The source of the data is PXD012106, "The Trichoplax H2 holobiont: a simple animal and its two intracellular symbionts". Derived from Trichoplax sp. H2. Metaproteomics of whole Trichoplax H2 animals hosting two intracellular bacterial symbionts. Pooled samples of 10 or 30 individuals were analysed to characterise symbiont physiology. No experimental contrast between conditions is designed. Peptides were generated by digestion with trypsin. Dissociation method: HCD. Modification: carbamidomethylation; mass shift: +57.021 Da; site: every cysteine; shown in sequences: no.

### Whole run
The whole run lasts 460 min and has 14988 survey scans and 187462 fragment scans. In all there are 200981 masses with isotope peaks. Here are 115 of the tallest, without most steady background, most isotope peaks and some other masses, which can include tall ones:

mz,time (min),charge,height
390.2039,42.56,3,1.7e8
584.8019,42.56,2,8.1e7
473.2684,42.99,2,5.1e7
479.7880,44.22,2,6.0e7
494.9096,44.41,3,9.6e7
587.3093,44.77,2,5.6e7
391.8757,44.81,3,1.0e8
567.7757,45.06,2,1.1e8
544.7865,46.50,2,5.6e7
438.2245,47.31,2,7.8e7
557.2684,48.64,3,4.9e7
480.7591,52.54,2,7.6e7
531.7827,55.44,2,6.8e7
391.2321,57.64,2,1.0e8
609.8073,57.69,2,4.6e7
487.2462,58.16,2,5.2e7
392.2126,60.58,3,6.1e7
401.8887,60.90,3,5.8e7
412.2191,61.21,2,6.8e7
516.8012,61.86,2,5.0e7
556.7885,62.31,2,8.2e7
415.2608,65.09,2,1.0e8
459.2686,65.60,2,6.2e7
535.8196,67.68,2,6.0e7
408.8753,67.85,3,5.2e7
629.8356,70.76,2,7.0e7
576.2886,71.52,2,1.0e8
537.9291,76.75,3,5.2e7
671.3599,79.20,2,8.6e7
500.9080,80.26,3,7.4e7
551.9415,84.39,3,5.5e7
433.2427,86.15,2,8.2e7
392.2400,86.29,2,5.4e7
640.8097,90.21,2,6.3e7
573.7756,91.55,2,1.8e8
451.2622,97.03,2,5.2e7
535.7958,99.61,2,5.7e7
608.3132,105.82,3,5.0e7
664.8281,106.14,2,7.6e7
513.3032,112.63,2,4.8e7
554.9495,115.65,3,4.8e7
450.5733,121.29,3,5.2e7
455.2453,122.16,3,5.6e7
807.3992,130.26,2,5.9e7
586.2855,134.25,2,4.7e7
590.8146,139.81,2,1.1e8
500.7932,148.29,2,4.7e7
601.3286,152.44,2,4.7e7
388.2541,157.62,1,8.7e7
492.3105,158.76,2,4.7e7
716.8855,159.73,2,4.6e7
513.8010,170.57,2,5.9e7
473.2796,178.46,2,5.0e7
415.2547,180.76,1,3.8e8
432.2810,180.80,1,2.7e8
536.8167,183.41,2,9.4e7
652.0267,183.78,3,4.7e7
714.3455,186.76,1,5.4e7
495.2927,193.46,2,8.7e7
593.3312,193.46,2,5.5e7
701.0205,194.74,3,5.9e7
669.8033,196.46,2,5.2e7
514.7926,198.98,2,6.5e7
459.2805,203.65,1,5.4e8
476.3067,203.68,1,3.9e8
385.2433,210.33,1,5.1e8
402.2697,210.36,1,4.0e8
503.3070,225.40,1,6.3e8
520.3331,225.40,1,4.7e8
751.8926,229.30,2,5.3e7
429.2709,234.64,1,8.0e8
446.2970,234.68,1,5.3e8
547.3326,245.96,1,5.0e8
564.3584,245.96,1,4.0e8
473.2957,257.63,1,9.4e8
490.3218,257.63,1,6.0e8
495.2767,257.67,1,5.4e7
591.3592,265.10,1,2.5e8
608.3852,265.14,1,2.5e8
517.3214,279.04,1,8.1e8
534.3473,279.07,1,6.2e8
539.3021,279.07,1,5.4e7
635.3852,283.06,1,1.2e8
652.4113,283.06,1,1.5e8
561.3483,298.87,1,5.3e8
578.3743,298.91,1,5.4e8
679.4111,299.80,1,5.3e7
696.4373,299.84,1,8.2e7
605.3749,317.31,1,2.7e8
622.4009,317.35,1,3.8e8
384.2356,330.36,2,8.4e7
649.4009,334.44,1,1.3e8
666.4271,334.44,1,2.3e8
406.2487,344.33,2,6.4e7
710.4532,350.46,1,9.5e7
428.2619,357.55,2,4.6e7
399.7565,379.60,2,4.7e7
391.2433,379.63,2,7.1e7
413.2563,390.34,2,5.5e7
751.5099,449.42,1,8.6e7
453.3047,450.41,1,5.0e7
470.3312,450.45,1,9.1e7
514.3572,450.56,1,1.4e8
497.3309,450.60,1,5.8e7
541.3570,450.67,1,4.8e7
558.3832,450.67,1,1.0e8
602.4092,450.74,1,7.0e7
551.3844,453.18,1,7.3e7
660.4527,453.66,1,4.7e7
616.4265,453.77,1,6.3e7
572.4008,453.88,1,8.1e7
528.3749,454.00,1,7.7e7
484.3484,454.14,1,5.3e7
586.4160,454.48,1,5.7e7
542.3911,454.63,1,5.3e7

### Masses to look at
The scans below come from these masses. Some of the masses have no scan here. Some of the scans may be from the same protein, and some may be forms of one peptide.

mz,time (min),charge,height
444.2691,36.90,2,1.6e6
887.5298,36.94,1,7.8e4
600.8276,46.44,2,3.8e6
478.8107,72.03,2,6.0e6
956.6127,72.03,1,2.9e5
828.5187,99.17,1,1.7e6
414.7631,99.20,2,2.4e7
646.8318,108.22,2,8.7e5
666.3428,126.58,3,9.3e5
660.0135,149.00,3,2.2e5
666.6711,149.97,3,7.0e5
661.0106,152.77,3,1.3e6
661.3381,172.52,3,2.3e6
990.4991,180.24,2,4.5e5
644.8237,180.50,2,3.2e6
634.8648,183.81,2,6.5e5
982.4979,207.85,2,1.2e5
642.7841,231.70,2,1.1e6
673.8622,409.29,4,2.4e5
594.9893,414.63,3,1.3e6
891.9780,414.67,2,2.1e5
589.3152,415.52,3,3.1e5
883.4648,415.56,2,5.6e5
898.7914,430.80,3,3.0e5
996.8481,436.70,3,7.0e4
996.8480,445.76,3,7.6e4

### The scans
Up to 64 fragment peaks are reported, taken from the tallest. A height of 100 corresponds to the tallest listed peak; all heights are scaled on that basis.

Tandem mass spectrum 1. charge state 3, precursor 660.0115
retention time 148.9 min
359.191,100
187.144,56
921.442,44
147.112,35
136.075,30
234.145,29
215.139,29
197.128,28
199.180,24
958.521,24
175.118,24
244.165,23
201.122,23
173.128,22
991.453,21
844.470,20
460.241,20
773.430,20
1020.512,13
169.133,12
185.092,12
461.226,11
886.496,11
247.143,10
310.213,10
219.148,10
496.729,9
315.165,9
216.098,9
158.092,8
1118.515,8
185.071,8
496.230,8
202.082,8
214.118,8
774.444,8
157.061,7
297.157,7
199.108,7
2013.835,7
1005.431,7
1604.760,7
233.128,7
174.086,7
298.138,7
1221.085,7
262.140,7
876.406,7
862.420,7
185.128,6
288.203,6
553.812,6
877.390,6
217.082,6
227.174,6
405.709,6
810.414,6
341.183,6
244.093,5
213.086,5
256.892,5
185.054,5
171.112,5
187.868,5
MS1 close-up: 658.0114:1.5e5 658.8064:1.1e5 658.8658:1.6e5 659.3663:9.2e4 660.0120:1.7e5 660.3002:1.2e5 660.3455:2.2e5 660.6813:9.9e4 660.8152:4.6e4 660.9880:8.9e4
Candidate peptides:
#1 TLQHPESQVNALSLTPDK [0.99]
From: Target of rapamycin complex subunit lst8 (TRIADDRAFT_21796, B3RN36, Trichoplax adhaerens)
Matched peaks:
| m/z | ion |
|---|---|
| 359.191 | y3+ |
| 187.144 | a2+ |
| 921.442 | b8+ |
| 147.112 | y1+ |
| 215.139 | b2+ |
| 197.128 | b2-H2O+ |
| 958.521 | y9+ |
| 201.122 | internal-LS |
| 173.128 | internal-LS-CO |
| 844.470 | y8+ |
| 460.241 | y4+ |
| 773.430 | y7+ |
| 1020.512 | b9+ |
| 185.092 | internal-PD-CO |
| 461.226 | b8++ |
| 315.165 | internal-SQV |
| 216.098 | internal-SQ |
| 214.118 | internal-VN |
| 297.157 | internal-SQV-H2O |
| 199.108 | internal-TP |
| 262.140 | y2+ |
| 185.128 | internal-AL |
| 217.082 | internal-ES |
| 810.414 | b15++ |
| 341.183 | y3-H2O+ |
| 213.086 | internal-PD |
| 171.112 | internal-TP-CO |

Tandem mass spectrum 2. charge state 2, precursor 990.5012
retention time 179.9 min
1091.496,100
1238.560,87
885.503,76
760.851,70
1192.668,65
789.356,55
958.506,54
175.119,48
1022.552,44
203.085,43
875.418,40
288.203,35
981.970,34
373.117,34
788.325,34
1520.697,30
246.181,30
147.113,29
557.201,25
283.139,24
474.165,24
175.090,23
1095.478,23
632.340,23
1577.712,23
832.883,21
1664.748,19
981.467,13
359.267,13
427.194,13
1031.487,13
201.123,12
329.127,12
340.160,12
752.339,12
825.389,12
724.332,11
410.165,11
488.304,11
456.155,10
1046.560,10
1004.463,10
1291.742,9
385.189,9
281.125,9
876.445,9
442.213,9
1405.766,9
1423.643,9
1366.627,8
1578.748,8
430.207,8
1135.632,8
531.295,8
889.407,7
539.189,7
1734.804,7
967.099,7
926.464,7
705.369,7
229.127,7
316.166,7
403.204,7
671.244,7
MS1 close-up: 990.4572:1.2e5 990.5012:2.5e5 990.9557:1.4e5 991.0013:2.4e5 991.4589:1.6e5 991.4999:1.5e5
Candidate peptides:
#1 AN[Ammonia-loss]GM[Oxidation]TTNVGIHPSNVEIVK [0.70]
From: KOW domain-containing protein (TRIADDRAFT_63355, B3S343, Trichoplax adhaerens), if the peptide is right
Matched peaks:
| m/z | ion |
|---|---|
| 885.503 | y8+ |
| 1192.668 | y11+ |
| 1022.552 | y9+ |
| 981.970 | precursor-NH3++ |
| 373.117 | b4+ |
| 788.325 | b8+ |
| 246.181 | y2+ |
| 147.113 | y1+ |
| 557.201 | b6-H2O+ |
| 474.165 | b5+ |
| 1095.478 | b11+ |
| 359.267 | y3+ |
| 1031.487 | b11-CH4SO+ |
| 410.165 | b5-CH4SO+ |
| 488.304 | y4+ |
| 456.155 | b5-H2O+ |
| 1291.742 | y12+ |
| 1405.766 | y13+ |
| 1135.632 | y10+ |
| 1734.804 | b17+ |
| 671.244 | b7-H2O+ |

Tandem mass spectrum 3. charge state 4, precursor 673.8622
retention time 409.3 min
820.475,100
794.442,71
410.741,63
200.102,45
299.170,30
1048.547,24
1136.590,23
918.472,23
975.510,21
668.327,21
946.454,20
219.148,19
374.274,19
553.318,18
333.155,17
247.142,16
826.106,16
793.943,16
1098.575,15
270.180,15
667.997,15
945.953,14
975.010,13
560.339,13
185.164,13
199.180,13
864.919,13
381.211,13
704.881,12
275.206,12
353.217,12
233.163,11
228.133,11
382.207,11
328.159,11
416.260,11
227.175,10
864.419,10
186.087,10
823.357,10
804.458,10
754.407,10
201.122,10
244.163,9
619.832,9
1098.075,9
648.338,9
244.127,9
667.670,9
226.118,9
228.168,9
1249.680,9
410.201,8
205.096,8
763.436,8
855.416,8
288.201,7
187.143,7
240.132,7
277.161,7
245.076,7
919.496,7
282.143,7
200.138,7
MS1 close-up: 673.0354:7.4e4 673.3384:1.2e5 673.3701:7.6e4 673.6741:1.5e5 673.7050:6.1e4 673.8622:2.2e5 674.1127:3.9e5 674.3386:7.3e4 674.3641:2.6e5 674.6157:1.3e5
Candidate peptides:
#1 AQQGIVFLDEVDKIGCVPGIHQLR [0.99]
From: ClpX-type ZB domain-containing protein (TRIADDRAFT_50037, B3RSC2, Trichoplax adhaerens)
Matched peaks:
| m/z | ion |
|---|---|
| 820.475 | y7+ |
| 410.741 | y7++ |
| 200.102 | b2+ |
| 299.170 | internal-QGI |
| 1048.547 | y18++ |
| 1136.590 | y10+ |
| 918.472 | y16++ |
| 975.510 | y17++ M+1 |
| 553.318 | y4+ |
| 1098.575 | y19++ M+1 |
| 270.180 | internal-GIV |
| 975.010 | y17++ |
| 328.159 | b3+ |
| 416.260 | y3+ |
| 1098.075 | y19++ |
| 1249.680 | y11+ |
| 288.201 | y2+ |
| 277.161 | y4++ |

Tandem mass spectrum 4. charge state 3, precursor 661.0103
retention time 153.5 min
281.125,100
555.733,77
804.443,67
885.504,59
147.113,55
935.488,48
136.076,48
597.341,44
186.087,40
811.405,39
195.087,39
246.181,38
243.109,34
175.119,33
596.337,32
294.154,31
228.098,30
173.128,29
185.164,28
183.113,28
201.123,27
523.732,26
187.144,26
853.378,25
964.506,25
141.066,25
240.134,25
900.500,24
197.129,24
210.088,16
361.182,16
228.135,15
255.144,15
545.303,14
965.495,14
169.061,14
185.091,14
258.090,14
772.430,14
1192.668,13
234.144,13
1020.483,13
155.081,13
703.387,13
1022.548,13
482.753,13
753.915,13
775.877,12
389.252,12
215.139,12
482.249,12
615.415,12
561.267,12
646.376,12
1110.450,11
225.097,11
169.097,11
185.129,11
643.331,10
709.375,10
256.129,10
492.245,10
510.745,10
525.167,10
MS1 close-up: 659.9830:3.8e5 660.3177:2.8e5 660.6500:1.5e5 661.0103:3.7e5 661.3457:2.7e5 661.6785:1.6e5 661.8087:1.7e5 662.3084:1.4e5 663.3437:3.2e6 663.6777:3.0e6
Candidate peptides:
#1 ANGMTTNVGIHPSNVEIVK [0.99]
From: KOW domain-containing protein (TRIADDRAFT_63355, B3S343, Trichoplax adhaerens)
Matched peaks:
| m/z | ion |
|---|---|
| 804.443 | y15++ |
| 885.504 | y8+ |
| 147.113 | y1+ |
| 186.087 | b2+ |
| 246.181 | y2+ |
| 243.109 | b3+ |
| 169.061 | b2-NH3+ |
| 1192.668 | y11+ |
| 703.387 | y13++ |
| 753.915 | y14++ |
| 646.376 | y12++ |
| 225.097 | b3-H2O+ |

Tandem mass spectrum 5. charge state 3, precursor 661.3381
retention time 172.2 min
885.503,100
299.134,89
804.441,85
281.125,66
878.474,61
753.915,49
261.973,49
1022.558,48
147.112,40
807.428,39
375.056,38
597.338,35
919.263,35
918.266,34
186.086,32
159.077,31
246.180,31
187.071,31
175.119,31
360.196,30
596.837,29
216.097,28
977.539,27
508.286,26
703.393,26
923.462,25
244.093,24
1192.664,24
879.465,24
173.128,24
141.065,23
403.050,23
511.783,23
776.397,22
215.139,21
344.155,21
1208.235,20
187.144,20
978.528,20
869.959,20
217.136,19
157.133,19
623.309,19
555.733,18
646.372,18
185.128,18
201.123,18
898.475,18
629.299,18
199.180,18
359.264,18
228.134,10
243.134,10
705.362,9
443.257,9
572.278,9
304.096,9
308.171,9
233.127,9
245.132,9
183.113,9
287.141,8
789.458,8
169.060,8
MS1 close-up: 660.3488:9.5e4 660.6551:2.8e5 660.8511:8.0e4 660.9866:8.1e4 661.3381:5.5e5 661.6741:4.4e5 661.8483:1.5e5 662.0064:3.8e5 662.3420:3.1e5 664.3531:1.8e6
Compared with scan 4, this peptide measures about 0.98 Da heavier. The peaks in common include scan 4's y1+, y2+, y8+, y11+, y12++, y13++, y14++ and y15++. Shifted by that mass: scan 4's b2+ to 187.071, b3+ to 244.093.
Candidate peptides:
#1 AN[Deamidated]GMTTNVGIHPSNVEIVK [0.95]
From: KOW domain-containing protein (TRIADDRAFT_63355, B3S343, Trichoplax adhaerens)
Matched peaks:
| m/z | ion |
|---|---|
| 885.503 | y8+ |
| 299.134 | internal-PSN |
| 804.441 | y15++ |
| 281.125 | internal-PSN-H2O |
| 753.915 | y14++ |
| 1022.558 | y9+ |
| 147.112 | y1+ |
| 597.338 | y11++ M+1 |
| 159.077 | a2+ |
| 246.180 | y2+ |
| 187.071 | b2+ |
| 596.837 | y11++ |
| 216.097 | a3+ |
| 703.393 | y13++ |
| 244.093 | b3+ |
| 1192.664 | y11+ |
| 511.783 | y9++ |
| 869.959 | y16++ |
| 646.372 | y12++ |
| 898.475 | y17++ |
| 359.264 | y3+ |
| 443.257 | y8++ |
| 304.096 | internal-N[Deamidated]GM |
| 308.171 | internal-GIH |
| 169.060 | b2-H2O+ |

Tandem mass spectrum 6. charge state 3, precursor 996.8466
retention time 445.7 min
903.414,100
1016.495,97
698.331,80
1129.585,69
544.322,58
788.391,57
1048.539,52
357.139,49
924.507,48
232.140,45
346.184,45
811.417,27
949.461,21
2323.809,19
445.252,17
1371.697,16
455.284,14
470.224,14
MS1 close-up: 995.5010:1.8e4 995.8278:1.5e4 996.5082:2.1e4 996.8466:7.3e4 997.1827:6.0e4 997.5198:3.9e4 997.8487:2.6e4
Candidate peptides:
#1 LLLDSMFEVPGSDIVEIIIDEDVVNGR as its M+1 isotope [0.90]
From: ClpX-type ZB domain-containing protein (TRIADDRAFT_50037, B3RSC2, Trichoplax adhaerens)
Matched peaks:
| m/z | ion |
|---|---|
| 903.414 | y8+ |
| 1016.495 | y9+ |
| 1129.585 | y10+ |
| 544.322 | y5+ |
| 788.391 | y7+ |
| 1048.539 | b9+ |
| 357.139 | internal-PGSD |
| 232.140 | y2+ |
| 346.184 | y3+ |
| 949.461 | b8+ |
| 445.252 | y4+ |
| 1371.697 | y12+ |
| 455.284 | b4+ |
| 470.224 | internal-PGSDI |

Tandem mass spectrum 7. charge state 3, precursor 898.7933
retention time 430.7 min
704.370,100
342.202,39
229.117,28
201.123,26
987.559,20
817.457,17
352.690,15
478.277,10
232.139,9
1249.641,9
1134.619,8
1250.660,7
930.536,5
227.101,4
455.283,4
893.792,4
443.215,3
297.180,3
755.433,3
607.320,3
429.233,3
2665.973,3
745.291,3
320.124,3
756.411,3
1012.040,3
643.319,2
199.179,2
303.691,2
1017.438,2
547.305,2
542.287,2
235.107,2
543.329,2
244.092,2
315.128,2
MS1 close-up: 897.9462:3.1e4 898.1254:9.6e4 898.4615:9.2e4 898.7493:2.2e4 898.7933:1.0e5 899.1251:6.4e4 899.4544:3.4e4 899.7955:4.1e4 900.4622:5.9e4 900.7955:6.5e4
Candidate peptides:
#1 DLLLSDVEAQDMIDFGLIPEFVGR as its M+2 isotope [0.99]
From: ClpX-type ZB domain-containing protein (TRIADDRAFT_50037, B3RSC2, Trichoplax adhaerens)
Matched peaks:
| m/z | ion |
|---|---|
| 704.370 | y6+ |
| 342.202 | b3+ |
| 229.117 | b2+ |
| 201.123 | a2+ |
| 987.559 | y9+ |
| 817.457 | y7+ |
| 352.690 | y6++ |
| 478.277 | y4+ |
| 232.139 | y2+ |
| 1249.641 | y11+ |
| 1134.619 | y10+ |
| 930.536 | y8+ |
| 227.101 | internal-PE |
| 455.283 | b4+ |
| 607.320 | y5+ |
| 429.233 | internal-LLSD |
| 320.124 | internal-DFG |
| 756.411 | b7+ |
| 244.092 | internal-QD |
| 315.128 | internal-AQD |

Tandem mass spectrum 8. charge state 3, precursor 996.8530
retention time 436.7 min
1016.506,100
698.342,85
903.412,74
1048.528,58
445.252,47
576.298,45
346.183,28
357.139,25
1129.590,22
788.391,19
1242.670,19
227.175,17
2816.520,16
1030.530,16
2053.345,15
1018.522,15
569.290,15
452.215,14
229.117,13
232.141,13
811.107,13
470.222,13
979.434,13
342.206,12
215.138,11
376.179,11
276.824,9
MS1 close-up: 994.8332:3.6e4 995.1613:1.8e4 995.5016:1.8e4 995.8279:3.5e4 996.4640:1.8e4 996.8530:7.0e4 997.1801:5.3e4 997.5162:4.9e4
Candidate peptides:
#1 LLLDSMFEVPGSDIVEIIIDEDVVNGR as its M+1 isotope [0.90]
From: ClpX-type ZB domain-containing protein (TRIADDRAFT_50037, B3RSC2, Trichoplax adhaerens)
Matched peaks:
| m/z | ion |
|---|---|
| 1016.506 | y9+ |
| 903.412 | y8+ |
| 1048.528 | b9+ |
| 445.252 | y4+ |
| 346.183 | y3+ |
| 357.139 | internal-PGSD |
| 1129.590 | y10+ |
| 788.391 | y7+ |
| 1242.670 | y11+ |
| 227.175 | b2+ |
| 1030.530 | b9-H2O+ |
| 569.290 | internal-PGSDIV |
| 452.215 | y8++ |
| 229.117 | internal-LD |
| 232.141 | y2+ |
| 470.222 | internal-PGSDI |
| 342.206 | internal-LLD |

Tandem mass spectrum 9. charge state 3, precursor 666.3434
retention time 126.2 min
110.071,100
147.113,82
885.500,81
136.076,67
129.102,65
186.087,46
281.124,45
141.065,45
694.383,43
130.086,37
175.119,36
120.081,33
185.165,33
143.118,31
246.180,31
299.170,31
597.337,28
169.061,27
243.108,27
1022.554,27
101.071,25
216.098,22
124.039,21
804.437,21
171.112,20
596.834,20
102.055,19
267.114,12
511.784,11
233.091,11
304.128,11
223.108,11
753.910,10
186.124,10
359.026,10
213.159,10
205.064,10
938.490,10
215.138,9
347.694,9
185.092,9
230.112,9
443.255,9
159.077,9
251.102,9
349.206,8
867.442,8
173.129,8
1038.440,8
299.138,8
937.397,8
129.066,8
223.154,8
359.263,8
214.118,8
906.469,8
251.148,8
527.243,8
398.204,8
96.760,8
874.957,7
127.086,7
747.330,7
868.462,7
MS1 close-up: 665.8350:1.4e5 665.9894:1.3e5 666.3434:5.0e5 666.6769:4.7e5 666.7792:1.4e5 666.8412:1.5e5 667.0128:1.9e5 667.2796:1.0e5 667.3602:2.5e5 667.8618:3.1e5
Relative to scan 4, the neutral mass is about 16.00 Da heavier. Shared peaks include scan 4's b2+, b3+, y1+, y2+, y8+, y14++ and y15++.
Candidate peptides:
#1 ANGM[Oxidation]TTNVGIHPSNVEIVK [0.99]
From: KOW domain-containing protein (TRIADDRAFT_63355, B3S343, Trichoplax adhaerens)
Matched peaks:
| m/z | ion |
|---|---|
| 110.071 | immonium H |
| 147.113 | y1+ |
| 885.500 | y8+ |
| 129.102 | y1-H2O+ |
| 186.087 | b2+ |
| 694.383 | y13-H2O++ |
| 130.086 | y1-NH3+ |
| 185.165 | internal-IV-CO |
| 143.118 | internal-GI-CO |
| 246.180 | y2+ |
| 597.337 | y11++ M+1 |
| 169.061 | b2-NH3+ |
| 243.108 | b3+ |
| 1022.554 | y9+ |
| 216.098 | internal-TN |
| 804.437 | y15++ |
| 171.112 | internal-GI |
| 596.834 | y11++ |
| 102.055 | immonium E |
| 511.784 | y9++ |
| 753.910 | y14++ |
| 186.124 | internal-NV-CO |
| 213.159 | internal-IV |
| 205.064 | internal-GM[Oxidation] |
| 185.092 | internal-PS |
| 443.255 | y8++ |
| 223.154 | internal-IH-CO |
| 359.263 | y3+ |
| 214.118 | internal-NV |
| 906.469 | y17++ |
| 251.148 | internal-IH |
| 527.243 | internal-PSNVE |
| 398.204 | internal-PSNV |

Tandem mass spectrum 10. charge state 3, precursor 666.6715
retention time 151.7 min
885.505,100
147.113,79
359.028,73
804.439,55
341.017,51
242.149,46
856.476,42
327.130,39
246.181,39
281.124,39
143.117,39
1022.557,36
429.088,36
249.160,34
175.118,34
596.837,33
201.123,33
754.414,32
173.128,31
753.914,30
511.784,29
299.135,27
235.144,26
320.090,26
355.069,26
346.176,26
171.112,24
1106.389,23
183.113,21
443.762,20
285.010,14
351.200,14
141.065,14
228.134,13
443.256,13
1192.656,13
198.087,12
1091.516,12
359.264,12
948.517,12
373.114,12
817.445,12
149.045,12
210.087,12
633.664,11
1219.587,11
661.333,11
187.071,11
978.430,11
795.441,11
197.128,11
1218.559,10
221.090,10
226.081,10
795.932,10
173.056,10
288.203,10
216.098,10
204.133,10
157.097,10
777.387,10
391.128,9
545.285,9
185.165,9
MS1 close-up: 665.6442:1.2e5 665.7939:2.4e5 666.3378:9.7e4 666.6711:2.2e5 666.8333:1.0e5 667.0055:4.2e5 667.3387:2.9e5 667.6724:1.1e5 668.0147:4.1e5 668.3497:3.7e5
Against scan 9, this peptide measures about 0.98 Da heavier. Shared peaks include scan 9's y3+, y8+, y8++, y9+, y9++, y11++, y14++ and y15++. Shifted by that mass: that scan's b2+ to 187.071.
Candidate peptides:
#1 AN[Deamidated]GM[Oxidation]TTNVGIHPSNVEIVK [0.90]
From: KOW domain-containing protein (TRIADDRAFT_63355, B3S343, Trichoplax adhaerens)
Matched peaks:
| m/z | ion |
|---|---|
| 885.505 | y8+ |
| 147.113 | y1+ |
| 804.439 | y15++ |
| 327.130 | b4-CH4SO+ |
| 246.181 | y2+ |
| 281.124 | internal-PSN-H2O |
| 1022.557 | y9+ |
| 596.837 | y11++ |
| 754.414 | y14++ M+1 |
| 753.914 | y14++ |
| 511.784 | y9++ |
| 299.135 | internal-PSN |
| 320.090 | internal-N[Deamidated]GM[Oxidation] |
| 443.256 | y8++ |
| 1192.656 | y11+ |
| 359.264 | y3+ |
| 373.114 | b4-H2O+ |
| 187.071 | b2+ |
| 795.441 | y15-H2O++ |
| 226.081 | b3-H2O+ |
| 795.932 | y15-NH3++ |
| 216.098 | a3+ |
| 391.128 | b4+ |

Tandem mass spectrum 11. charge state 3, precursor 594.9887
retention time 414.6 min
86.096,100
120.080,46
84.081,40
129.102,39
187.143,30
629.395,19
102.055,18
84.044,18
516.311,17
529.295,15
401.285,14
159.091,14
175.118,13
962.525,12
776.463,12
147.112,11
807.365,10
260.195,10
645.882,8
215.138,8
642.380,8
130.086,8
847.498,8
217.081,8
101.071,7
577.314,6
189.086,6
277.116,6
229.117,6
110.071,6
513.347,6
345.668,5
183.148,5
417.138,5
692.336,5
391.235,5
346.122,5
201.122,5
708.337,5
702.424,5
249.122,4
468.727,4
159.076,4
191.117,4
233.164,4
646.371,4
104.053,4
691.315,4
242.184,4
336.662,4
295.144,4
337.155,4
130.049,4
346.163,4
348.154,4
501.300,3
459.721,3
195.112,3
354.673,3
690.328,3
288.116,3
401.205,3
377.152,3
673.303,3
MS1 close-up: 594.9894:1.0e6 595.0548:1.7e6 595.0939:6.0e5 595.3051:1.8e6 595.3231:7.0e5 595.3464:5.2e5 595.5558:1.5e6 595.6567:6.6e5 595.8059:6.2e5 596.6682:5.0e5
Candidate peptides:
#1 QQHVNTLDAFLDLIR [0.99]
From: Amino acid transporter (TRIADDRAFT_11741, B3S4X4, Trichoplax adhaerens)
Matched peaks:
| m/z | ion |
|---|---|
| 86.096 | immonium L/I |
| 120.080 | immonium F |
| 187.143 | internal-TL-CO |
| 629.395 | y5+ |
| 84.044 | immonium Q-NH3 |
| 516.311 | y4+ |
| 401.285 | y3+ |
| 175.118 | y1+ |
| 962.525 | y8+ |
| 776.463 | y6+ |
| 215.138 | internal-TL |
| 847.498 | y7+ |
| 101.071 | a1+ |
| 229.117 | internal-LD |
| 110.071 | immonium H |
| 345.668 | b6-H2O++ |
| 201.122 | internal-LD-CO |
| 708.337 | b6+ |
| 468.727 | b8++ |
| 691.315 | b6-NH3+ |
| 295.144 | b5-H2O++ |
| 346.163 | b6-NH3++ |
| 459.721 | b8-H2O++ |
| 354.673 | b6++ |
| 690.328 | b6-H2O+ |
| 377.152 | b3-NH3+ |
Another precursor seems to contribute: KLSAEISEEVKQEVDDWMLK (4+, m/z 595.05): y1+ 147.112, b2+ 242.184, y2+ 260.195, y3+ 391.235, b5+ 529.295, y4+ 577.314, b6+ 642.380, y5+ 692.336, y6+ 807.365

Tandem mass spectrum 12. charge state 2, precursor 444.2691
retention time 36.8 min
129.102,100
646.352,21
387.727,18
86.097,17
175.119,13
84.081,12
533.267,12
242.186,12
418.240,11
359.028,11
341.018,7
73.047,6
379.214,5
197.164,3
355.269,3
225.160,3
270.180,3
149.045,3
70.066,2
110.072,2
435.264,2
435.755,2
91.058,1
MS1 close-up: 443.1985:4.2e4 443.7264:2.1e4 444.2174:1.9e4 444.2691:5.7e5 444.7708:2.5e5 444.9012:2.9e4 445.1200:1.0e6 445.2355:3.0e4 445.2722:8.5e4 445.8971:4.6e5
Candidate peptides:
#1 LKIDKDR [0.90]
#2 LKLDRDK [0.10]
From: KOW domain-containing protein (TRIADDRAFT_63355, B3S343, Trichoplax adhaerens)
Matched peaks, taking the likeliest candidate:
| m/z | ion |
|---|---|
| 646.352 | y5+ |
| 387.727 | y6++ |
| 86.097 | immonium L/I |
| 175.119 | y1+ |
| 84.081 | immonium K-NH3 |
| 533.267 | y4+ |
| 242.186 | b2+ |
| 418.240 | y3+ |
| 379.214 | y6-NH3++ |
| 355.269 | b3+ |
| 225.160 | b2-NH3+ |
| 435.264 | precursor-H2O++ |
| 435.755 | precursor-NH3++ |

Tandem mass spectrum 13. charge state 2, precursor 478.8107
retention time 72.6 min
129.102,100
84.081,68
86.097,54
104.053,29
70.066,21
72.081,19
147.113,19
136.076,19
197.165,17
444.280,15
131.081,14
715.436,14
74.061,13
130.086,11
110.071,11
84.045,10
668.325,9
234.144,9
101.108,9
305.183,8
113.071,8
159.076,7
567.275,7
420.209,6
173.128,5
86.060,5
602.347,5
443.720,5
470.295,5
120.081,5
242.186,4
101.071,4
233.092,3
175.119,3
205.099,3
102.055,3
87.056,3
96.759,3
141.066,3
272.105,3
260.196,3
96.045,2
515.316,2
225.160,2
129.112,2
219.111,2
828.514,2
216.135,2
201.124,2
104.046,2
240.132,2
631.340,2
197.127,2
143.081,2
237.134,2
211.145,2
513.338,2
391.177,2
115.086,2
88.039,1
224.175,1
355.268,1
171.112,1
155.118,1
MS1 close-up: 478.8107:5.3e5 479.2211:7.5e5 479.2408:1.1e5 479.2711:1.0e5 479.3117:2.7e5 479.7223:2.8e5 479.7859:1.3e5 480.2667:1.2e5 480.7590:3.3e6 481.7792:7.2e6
Candidate peptides:
#1 KILSAPLSK [0.99]
From: KOW domain-containing protein (TRIADDRAFT_63355, B3S343, Trichoplax adhaerens)
Matched peaks:
| m/z | ion |
|---|---|
| 129.102 | y1-H2O+ |
| 84.081 | immonium K-NH3 |
| 86.097 | immonium L/I |
| 70.066 | immonium P |
| 147.113 | y1+ |
| 444.280 | y4+ |
| 715.436 | y7+ |
| 130.086 | y1-NH3+ |
| 234.144 | y2+ |
| 101.108 | a1+ |
| 602.347 | y6+ |
| 470.295 | precursor-NH3++ |
| 242.186 | b2+ |
| 515.316 | y5+ |
| 225.160 | b2-NH3+ |
| 828.514 | y8+ |
| 216.135 | y2-H2O+ |
| 513.338 | b5+ |
| 224.175 | b2-H2O+ |
| 355.268 | b3+ |
Another precursor seems to contribute: GTMTFDGTK (2+, m/z 479.22): b2+ 159.076, y3+ 305.183, y4+ 420.209, y5+ 567.275, y6+ 668.325

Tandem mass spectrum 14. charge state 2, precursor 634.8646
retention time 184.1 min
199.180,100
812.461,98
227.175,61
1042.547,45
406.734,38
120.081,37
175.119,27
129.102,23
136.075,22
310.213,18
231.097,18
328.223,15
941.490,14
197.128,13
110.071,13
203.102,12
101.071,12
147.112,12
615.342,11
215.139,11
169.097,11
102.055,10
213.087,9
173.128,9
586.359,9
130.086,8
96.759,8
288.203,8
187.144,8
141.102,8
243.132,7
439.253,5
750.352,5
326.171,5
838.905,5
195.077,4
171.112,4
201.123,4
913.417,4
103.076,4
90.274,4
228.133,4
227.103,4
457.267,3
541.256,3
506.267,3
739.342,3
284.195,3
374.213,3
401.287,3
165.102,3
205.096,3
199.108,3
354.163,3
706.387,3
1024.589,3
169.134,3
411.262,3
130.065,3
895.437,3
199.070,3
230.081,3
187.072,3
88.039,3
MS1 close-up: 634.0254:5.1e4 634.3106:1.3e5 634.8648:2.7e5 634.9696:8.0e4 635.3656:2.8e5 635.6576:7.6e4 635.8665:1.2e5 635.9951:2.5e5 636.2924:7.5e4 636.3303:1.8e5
Candidate peptides:
#1 ILTEPENALLR [0.99]
From: ClpX-type ZB domain-containing protein (TRIADDRAFT_50037, B3RSC2, Trichoplax adhaerens)
Matched peaks:
| m/z | ion |
|---|---|
| 199.180 | a2+ |
| 812.461 | y7+ |
| 227.175 | b2+ |
| 1042.547 | y9+ |
| 406.734 | y7++ |
| 175.119 | y1+ |
| 310.213 | b3-H2O+ |
| 231.097 | internal-TE |
| 328.223 | b3+ |
| 197.128 | internal-LT-H2O |
| 203.102 | internal-TE-CO |
| 215.139 | internal-LT |
| 102.055 | immonium E |
| 213.087 | internal-TE-H2O |
| 288.203 | y2+ |
| 187.144 | internal-LT-CO |
| 439.253 | b4-H2O+ |
| 227.103 | internal-EP |
| 457.267 | b4+ |
| 401.287 | y3+ |
| 199.108 | internal-EP-CO |

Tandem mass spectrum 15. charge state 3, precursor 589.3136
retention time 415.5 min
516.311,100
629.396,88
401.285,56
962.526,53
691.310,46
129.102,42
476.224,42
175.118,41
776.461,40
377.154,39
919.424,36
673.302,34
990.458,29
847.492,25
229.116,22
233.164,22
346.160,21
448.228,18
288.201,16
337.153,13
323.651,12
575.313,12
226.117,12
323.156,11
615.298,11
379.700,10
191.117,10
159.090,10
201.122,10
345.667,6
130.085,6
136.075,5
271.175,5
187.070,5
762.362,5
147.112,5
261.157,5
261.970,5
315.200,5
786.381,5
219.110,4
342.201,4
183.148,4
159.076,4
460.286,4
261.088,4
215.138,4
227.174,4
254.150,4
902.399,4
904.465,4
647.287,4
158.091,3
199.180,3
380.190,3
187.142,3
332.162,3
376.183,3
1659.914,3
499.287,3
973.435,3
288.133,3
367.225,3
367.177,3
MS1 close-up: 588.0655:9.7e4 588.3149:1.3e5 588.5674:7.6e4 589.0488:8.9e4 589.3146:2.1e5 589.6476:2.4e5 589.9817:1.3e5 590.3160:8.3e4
Against scan 11, the neutral mass is about 17.03 Da lighter. The peaks in common include that scan's y1+, y3+, y4+, y5+, y6+, y7+ and y8+. Moved by the same mass, divided by the ion's charge: that scan's b6+ to 691.310, b6++ to 346.160.
Candidate peptides:
#1 [Gln->pyro-Glu]-QQHVNTLDAFLDLIR [0.99]
From: Amino acid transporter (TRIADDRAFT_11741, B3S4X4, Trichoplax adhaerens)
Matched peaks:
| m/z | ion |
|---|---|
| 516.311 | y4+ |
| 629.396 | y5+ |
| 401.285 | y3+ |
| 962.526 | y8+ |
| 691.310 | b6+ |
| 476.224 | b4+ |
| 175.118 | y1+ |
| 776.461 | y6+ |
| 377.154 | b3+ |
| 919.424 | b8+ |
| 673.302 | b6-H2O+ |
| 990.458 | b9+ |
| 847.492 | y7+ |
| 229.116 | internal-LD |
| 233.164 | internal-FL-CO |
| 346.160 | b6++ |
| 448.228 | a4+ |
| 288.201 | y2+ |
| 337.153 | b6-H2O++ |
| 191.117 | internal-AF-CO |
| 201.122 | internal-LD-CO |
| 271.175 | y2-NH3+ |
| 187.070 | internal-DA |
| 261.157 | internal-FL |
| 315.200 | y5++ |
| 786.381 | b7-H2O+ |
| 219.110 | internal-AF |
| 342.201 | internal-LDL |
| 159.076 | internal-DA-CO |
| 215.138 | internal-TL |
| 227.174 | internal-LI |
| 902.399 | b8-NH3+ |
| 158.091 | y1-NH3+ |
| 199.180 | internal-LI-CO |
| 187.142 | internal-TL-CO |
| 376.183 | internal-FLD |
| 499.287 | y4-NH3+ |
| 973.435 | b9-NH3+ |

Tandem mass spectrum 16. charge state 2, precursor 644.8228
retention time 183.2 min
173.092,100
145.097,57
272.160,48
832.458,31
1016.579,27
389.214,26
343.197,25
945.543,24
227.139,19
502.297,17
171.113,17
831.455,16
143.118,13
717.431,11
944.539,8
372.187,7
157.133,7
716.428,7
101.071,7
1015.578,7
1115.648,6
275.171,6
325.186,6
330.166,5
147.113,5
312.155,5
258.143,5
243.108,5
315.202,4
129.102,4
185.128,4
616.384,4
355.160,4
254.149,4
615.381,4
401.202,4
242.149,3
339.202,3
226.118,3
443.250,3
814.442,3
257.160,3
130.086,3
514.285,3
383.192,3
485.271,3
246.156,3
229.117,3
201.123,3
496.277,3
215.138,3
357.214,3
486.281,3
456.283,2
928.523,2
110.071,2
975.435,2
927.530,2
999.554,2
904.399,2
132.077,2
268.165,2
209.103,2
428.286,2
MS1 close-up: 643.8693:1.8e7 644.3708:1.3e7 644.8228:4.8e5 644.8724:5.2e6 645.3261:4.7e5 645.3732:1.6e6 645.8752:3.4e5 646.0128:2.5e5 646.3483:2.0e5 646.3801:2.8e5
Candidate peptides:
#1 LSIAELDDADAR [0.90]
From: Amino acid transporter (TRIADDRAFT_11741, B3S4X4, Trichoplax adhaerens)
Matched peaks:
| m/z | ion |
|---|---|
| 514.285 | b5+ |
| 246.156 | y2+ |
| 201.123 | b2+ |
| 496.277 | b5-H2O+ |
| 975.435 | y9+ |
| 904.399 | y8+ |

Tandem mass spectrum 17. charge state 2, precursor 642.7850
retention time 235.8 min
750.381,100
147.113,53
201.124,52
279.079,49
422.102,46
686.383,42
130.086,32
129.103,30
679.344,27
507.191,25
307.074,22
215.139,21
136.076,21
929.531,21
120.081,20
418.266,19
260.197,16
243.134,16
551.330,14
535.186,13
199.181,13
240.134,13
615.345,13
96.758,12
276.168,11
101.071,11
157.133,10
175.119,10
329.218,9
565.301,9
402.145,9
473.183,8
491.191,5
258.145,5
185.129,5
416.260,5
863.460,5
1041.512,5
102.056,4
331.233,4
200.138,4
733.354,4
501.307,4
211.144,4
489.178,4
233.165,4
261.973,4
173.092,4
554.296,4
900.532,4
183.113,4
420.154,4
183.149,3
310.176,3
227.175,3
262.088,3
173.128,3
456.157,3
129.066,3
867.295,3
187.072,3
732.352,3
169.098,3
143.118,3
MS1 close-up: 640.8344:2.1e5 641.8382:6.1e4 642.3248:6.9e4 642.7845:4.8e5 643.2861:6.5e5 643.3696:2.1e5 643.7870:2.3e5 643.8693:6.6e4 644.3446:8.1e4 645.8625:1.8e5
Candidate peptides: no confident match

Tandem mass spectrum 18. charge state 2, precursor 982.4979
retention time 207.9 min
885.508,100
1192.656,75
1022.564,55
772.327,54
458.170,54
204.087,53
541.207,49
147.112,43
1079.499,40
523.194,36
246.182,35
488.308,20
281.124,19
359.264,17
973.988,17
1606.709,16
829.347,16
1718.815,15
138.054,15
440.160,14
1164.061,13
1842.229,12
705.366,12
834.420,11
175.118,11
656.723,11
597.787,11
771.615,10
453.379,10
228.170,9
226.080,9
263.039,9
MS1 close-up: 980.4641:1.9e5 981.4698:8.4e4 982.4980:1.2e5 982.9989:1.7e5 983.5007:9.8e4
Relative to scan 4, this peptide measures about 17.03 Da lighter. Shared peaks include that scan's y1+, y2+, y8+ and y11+. Moved by the same mass: scan 4's b3+ to 226.080.
Candidate peptides:
#1 AN[Ammonia-loss]GMTTNVGIHPSNVEIVK [0.70]
From: KOW domain-containing protein (TRIADDRAFT_63355, B3S343, Trichoplax adhaerens), if the peptide is right
Matched peaks:
| m/z | ion |
|---|---|
| 885.508 | y8+ |
| 1192.656 | y11+ |
| 1022.564 | y9+ |
| 772.327 | b8+ |
| 458.170 | b5+ |
| 541.207 | b6-H2O+ |
| 147.112 | y1+ |
| 1079.499 | b11+ |
| 246.182 | y2+ |
| 488.308 | y4+ |
| 359.264 | y3+ |
| 973.988 | precursor-NH3++ |
| 829.347 | b9+ |
| 1718.815 | b17+ |
| 440.160 | b5-H2O+ |
| 228.170 | y2-H2O+ |
| 226.080 | b3+ |

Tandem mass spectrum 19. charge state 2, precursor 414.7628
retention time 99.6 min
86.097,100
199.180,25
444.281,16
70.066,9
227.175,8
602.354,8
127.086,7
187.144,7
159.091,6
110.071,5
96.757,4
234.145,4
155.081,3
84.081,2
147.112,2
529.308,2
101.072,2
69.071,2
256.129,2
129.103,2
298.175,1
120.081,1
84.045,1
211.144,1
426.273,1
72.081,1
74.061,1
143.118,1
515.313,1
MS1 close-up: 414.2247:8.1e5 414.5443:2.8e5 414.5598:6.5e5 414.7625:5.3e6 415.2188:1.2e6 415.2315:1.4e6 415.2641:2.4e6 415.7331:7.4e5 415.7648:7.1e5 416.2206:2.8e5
Compared with scan 13, the neutral mass is about 128.10 Da lighter. Shared peaks include that scan's y1+, y2+, y4+, y5+ and y6+. Moved by the same mass: scan 13's b3+ to 227.175 (b2+ here).
Candidate peptides:
#1 ILSAPLSK [0.99]
From: KOW domain-containing protein (TRIADDRAFT_63355, B3S343, Trichoplax adhaerens)
Matched peaks:
| m/z | ion |
|---|---|
| 86.097 | immonium L/I |
| 199.180 | a2+ |
| 444.281 | y4+ |
| 70.066 | immonium P |
| 227.175 | b2+ |
| 602.354 | y6+ |
| 234.145 | y2+ |
| 84.081 | immonium K-NH3 |
| 147.112 | y1+ |
| 256.129 | internal-SAP |
| 129.103 | y1-H2O+ |
| 298.175 | internal-PLS |
| 211.144 | internal-PL |
| 426.273 | y4-H2O+ |
| 515.313 | y5+ |

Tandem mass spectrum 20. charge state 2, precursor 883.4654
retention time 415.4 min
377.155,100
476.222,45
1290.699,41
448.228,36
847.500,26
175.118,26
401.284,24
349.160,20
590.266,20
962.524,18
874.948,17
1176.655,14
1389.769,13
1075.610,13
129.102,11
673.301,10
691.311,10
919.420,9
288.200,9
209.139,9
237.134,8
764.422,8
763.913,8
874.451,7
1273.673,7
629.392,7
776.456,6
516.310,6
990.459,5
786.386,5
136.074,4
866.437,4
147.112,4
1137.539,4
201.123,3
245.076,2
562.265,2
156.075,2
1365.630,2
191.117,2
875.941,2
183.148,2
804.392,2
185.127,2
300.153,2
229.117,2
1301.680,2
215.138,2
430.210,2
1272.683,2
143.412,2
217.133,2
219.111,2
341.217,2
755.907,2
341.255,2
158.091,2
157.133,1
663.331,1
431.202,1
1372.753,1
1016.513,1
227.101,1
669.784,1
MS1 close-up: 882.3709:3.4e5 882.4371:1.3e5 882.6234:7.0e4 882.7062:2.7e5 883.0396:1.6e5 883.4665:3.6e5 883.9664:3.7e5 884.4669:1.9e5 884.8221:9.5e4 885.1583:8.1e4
Same neutral mass as scan 15, at another charge and at about the same time. The peaks in common include that scan's y1+, y2+, y3+, y4+, y5+, y6+, y7+ and y8+.
Candidate peptides:
#1 [Gln->pyro-Glu]-QQHVNTLDAFLDLIR [0.99]
From: Amino acid transporter (TRIADDRAFT_11741, B3S4X4, Trichoplax adhaerens)
Matched peaks:
| m/z | ion |
|---|---|
| 377.155 | b3+ |
| 476.222 | b4+ |
| 1290.699 | y11+ |
| 448.228 | a4+ |
| 847.500 | y7+ |
| 175.118 | y1+ |
| 401.284 | y3+ |
| 349.160 | a3+ |
| 590.266 | b5+ |
| 962.524 | y8+ |
| 874.948 | precursor-NH3++ |
| 1176.655 | y10+ |
| 1389.769 | y12+ |
| 1075.610 | y9+ |
| 673.301 | b6-H2O+ |
| 691.311 | b6+ |
| 919.420 | b8+ |
| 288.200 | y2+ |
| 209.139 | internal-HV-CO |
| 237.134 | internal-HV |
| 763.913 | y13++ |
| 874.451 | precursor-H2O++ |
| 1273.673 | y11-NH3+ |
| 629.392 | y5+ |
| 776.456 | y6+ |
| 516.310 | y4+ |
| 990.459 | b9+ |
| 786.386 | b7-H2O+ |
| 1137.539 | b10+ |
| 201.123 | internal-LD-CO |
| 1365.630 | b12+ |
| 191.117 | internal-AF-CO |
| 804.392 | b7+ |
| 300.153 | internal-LDA |
| 229.117 | internal-LD |
| 215.138 | internal-TL |
| 1272.683 | y11-H2O+ |
| 219.111 | internal-AF |
| 158.091 | y1-NH3+ |
| 1372.753 | y12-NH3+ |

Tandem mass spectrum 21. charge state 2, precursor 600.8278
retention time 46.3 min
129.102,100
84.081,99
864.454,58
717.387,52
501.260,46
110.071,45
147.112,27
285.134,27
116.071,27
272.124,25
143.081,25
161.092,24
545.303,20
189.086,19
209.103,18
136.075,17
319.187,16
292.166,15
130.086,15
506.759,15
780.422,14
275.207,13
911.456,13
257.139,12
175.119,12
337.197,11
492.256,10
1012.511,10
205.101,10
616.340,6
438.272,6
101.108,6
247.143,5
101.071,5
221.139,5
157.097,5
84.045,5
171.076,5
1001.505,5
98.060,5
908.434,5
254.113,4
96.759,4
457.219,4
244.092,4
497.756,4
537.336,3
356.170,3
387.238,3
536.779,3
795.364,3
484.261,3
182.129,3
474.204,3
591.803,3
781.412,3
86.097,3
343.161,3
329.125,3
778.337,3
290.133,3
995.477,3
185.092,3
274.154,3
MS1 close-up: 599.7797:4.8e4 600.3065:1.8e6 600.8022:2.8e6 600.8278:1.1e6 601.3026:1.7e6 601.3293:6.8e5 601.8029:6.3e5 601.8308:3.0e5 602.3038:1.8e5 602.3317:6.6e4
Candidate peptides:
#1 KAHFTAPSSVR [0.99]
From: KOW domain-containing protein (TRIADDRAFT_63355, B3S343, Trichoplax adhaerens)
Matched peaks:
| m/z | ion |
|---|---|
| 84.081 | immonium K-NH3 |
| 864.454 | y8+ |
| 717.387 | y7+ |
| 501.260 | y9++ |
| 110.071 | immonium H |
| 272.124 | internal-PSS |
| 545.303 | y5+ |
| 319.187 | b3-H2O+ |
| 175.119 | y1+ |
| 337.197 | b3+ |
| 492.256 | y9-H2O++ |
| 616.340 | y6+ |
| 101.108 | a1+ |
| 1001.505 | y9+ |
| 254.113 | internal-PSS-H2O |
| 457.219 | internal-AHFT |
| 356.170 | internal-AHF |
| 536.779 | y10++ |
| 484.261 | b4+ |
| 182.129 | b2-H2O+ |
| 343.161 | internal-APSS |
Another precursor seems to contribute: STTMNEVYKK (2+, m/z 600.80): y1+ 147.112, b2+ 189.086, y2+ 275.207, b3+ 290.133, y3+ 438.272, y4+ 537.336, y6+ 780.422, y8+ 1012.511

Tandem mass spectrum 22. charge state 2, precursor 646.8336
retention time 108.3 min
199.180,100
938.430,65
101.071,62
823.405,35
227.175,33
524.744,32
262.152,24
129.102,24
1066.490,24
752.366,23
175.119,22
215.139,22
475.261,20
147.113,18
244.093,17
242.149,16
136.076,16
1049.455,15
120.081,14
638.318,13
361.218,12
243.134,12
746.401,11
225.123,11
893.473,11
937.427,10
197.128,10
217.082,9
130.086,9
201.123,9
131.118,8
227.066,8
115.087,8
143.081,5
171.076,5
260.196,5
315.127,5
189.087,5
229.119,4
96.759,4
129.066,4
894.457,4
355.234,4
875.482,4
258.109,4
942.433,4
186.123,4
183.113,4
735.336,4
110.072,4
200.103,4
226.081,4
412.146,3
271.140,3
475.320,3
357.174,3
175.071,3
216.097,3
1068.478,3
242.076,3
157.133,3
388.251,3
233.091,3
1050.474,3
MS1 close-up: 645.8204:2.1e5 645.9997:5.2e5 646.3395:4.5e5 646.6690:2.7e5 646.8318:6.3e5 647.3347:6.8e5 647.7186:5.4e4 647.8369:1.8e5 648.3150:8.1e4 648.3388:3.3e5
Candidate peptides:
#1 LLQDANYNVSR [0.99]
From: ClpX-type ZB domain-containing protein (TRIADDRAFT_50037, B3RSC2, Trichoplax adhaerens)
Matched peaks:
| m/z | ion |
|---|---|
| 199.180 | a2+ |
| 938.430 | y8+ |
| 101.071 | immonium Q |
| 823.405 | y7+ |
| 227.175 | b2+ |
| 524.744 | y9-H2O++ |
| 262.152 | y2+ |
| 1066.490 | y9+ |
| 752.366 | y6+ |
| 175.119 | y1+ |
| 475.261 | y4+ |
| 244.093 | internal-QD |
| 242.149 | internal-LQ |
| 136.076 | immonium Y |
| 1049.455 | y9-NH3+ |
| 638.318 | y5+ |
| 361.218 | y3+ |
| 355.234 | b3+ |
| 735.336 | y6-NH3+ |
| 357.174 | internal-LQD |
| 216.097 | internal-QD-CO |

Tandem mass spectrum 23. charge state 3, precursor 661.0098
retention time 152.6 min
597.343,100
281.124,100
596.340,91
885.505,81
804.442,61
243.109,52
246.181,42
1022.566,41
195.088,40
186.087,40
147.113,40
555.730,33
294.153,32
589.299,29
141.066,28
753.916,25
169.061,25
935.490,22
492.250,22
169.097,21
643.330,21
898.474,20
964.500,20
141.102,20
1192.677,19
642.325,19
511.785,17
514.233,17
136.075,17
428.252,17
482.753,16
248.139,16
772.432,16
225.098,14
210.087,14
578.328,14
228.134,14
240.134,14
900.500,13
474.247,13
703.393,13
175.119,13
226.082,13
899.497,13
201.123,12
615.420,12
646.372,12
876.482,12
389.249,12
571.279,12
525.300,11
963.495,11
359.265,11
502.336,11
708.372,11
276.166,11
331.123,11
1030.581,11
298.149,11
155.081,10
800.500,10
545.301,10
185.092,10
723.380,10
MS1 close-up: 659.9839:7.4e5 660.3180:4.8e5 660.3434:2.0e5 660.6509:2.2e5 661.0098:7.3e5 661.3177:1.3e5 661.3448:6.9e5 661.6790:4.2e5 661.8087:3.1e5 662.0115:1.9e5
The same precursor as scan 4. Recurring here: that scan's y1+, y2+, y8+, y11+, y12++, y13++, y14++ and y15++.
Candidate peptides:
#1 ANGMTTNVGIHPSNVEIVK [0.99]
From: KOW domain-containing protein (TRIADDRAFT_63355, B3S343, Trichoplax adhaerens)
Matched peaks:
| m/z | ion |
|---|---|
| 885.505 | y8+ |
| 804.442 | y15++ |
| 243.109 | b3+ |
| 246.181 | y2+ |
| 1022.566 | y9+ |
| 186.087 | b2+ |
| 147.113 | y1+ |
| 753.916 | y14++ |
| 169.061 | b2-NH3+ |
| 898.474 | y17++ |
| 1192.677 | y11+ |
| 511.785 | y9++ |
| 225.098 | b3-H2O+ |
| 703.393 | y13++ |
| 226.082 | b3-NH3+ |
| 646.372 | y12++ |
| 359.265 | y3+ |

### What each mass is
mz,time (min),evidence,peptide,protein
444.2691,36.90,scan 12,LKIDKDR,KOW domain-containing protein (B3S343)
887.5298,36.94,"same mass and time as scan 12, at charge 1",LKIDKDR,KOW domain-containing protein (B3S343)
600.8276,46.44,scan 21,KAHFTAPSSVR,KOW domain-containing protein (B3S343)
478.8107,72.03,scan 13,KILSAPLSK,KOW domain-containing protein (B3S343)
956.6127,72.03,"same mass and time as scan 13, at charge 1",KILSAPLSK,KOW domain-containing protein (B3S343)
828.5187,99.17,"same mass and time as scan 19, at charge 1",ILSAPLSK,KOW domain-containing protein (B3S343)
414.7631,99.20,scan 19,ILSAPLSK,KOW domain-containing protein (B3S343)
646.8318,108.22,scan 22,LLQDANYNVSR,ClpX-type ZB domain-containing protein (B3RSC2)
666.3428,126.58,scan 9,ANGM[Oxidation]TTNVGIHPSNVEIVK,KOW domain-containing protein (B3S343)
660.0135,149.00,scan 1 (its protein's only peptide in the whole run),TLQHPESQVNALSLTPDK,Target of rapamycin complex subunit lst8 (B3RN36) (rests on one peptide)
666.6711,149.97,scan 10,AN[Deamidated]GM[Oxidation]TTNVGIHPSNVEIVK,KOW domain-containing protein (B3S343)
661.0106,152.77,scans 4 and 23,ANGMTTNVGIHPSNVEIVK,KOW domain-containing protein (B3S343)
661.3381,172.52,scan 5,AN[Deamidated]GMTTNVGIHPSNVEIVK,KOW domain-containing protein (B3S343)
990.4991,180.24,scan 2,AN[Ammonia-loss]GM[Oxidation]TTNVGIHPSNVEIVK (uncertain),"KOW domain-containing protein (B3S343), if the peptide is right"
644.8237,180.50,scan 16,LSIAELDDADAR,Amino acid transporter (B3S4X4)
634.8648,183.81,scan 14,ILTEPENALLR,ClpX-type ZB domain-containing protein (B3RSC2)
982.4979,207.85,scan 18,AN[Ammonia-loss]GMTTNVGIHPSNVEIVK (uncertain),"KOW domain-containing protein (B3S343), if the peptide is right"
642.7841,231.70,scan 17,unlabelled,-
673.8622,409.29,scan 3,AQQGIVFLDEVDKIGCVPGIHQLR,ClpX-type ZB domain-containing protein (B3RSC2)
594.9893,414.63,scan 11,QQHVNTLDAFLDLIR,Amino acid transporter (B3S4X4)
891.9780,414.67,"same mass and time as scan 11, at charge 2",QQHVNTLDAFLDLIR,Amino acid transporter (B3S4X4)
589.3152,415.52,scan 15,[Gln->pyro-Glu]-QQHVNTLDAFLDLIR,Amino acid transporter (B3S4X4)
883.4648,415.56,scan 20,[Gln->pyro-Glu]-QQHVNTLDAFLDLIR,Amino acid transporter (B3S4X4)
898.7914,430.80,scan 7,DLLLSDVEAQDMIDFGLIPEFVGR as its M+2 isotope,ClpX-type ZB domain-containing protein (B3RSC2)
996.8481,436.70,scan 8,LLLDSMFEVPGSDIVEIIIDEDVVNGR as its M+1 isotope,ClpX-type ZB domain-containing protein (B3RSC2)
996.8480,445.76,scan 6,LLLDSMFEVPGSDIVEIIIDEDVVNGR as its M+1 isotope,ClpX-type ZB domain-containing protein (B3RSC2)

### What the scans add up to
- Scans 3, 6, 7, 8, 14 and 22: 5 peptides of ClpX-type ZB domain-containing protein (TRIADDRAFT_50037, B3RSC2, Trichoplax adhaerens). These scans cover residues 261-295, 399-422, 440-450 and 494-520 of its 563 residues.
- Scans 4, 5, 9, 10, 12, 13, 19, 21 and 23: 5 peptides of KOW domain-containing protein (TRIADDRAFT_63355, B3S343, Trichoplax adhaerens). These scans cover residues 16-26, 28-36 and 90-115 of its 145 residues. Scans 2 and 18 may belong here too.
- Scans 11, 15, 16 and 20: 2 peptides of Amino acid transporter (TRIADDRAFT_11741, B3S4X4, Trichoplax adhaerens). These scans cover residues 107-121 and 456-467 of its 479 residues.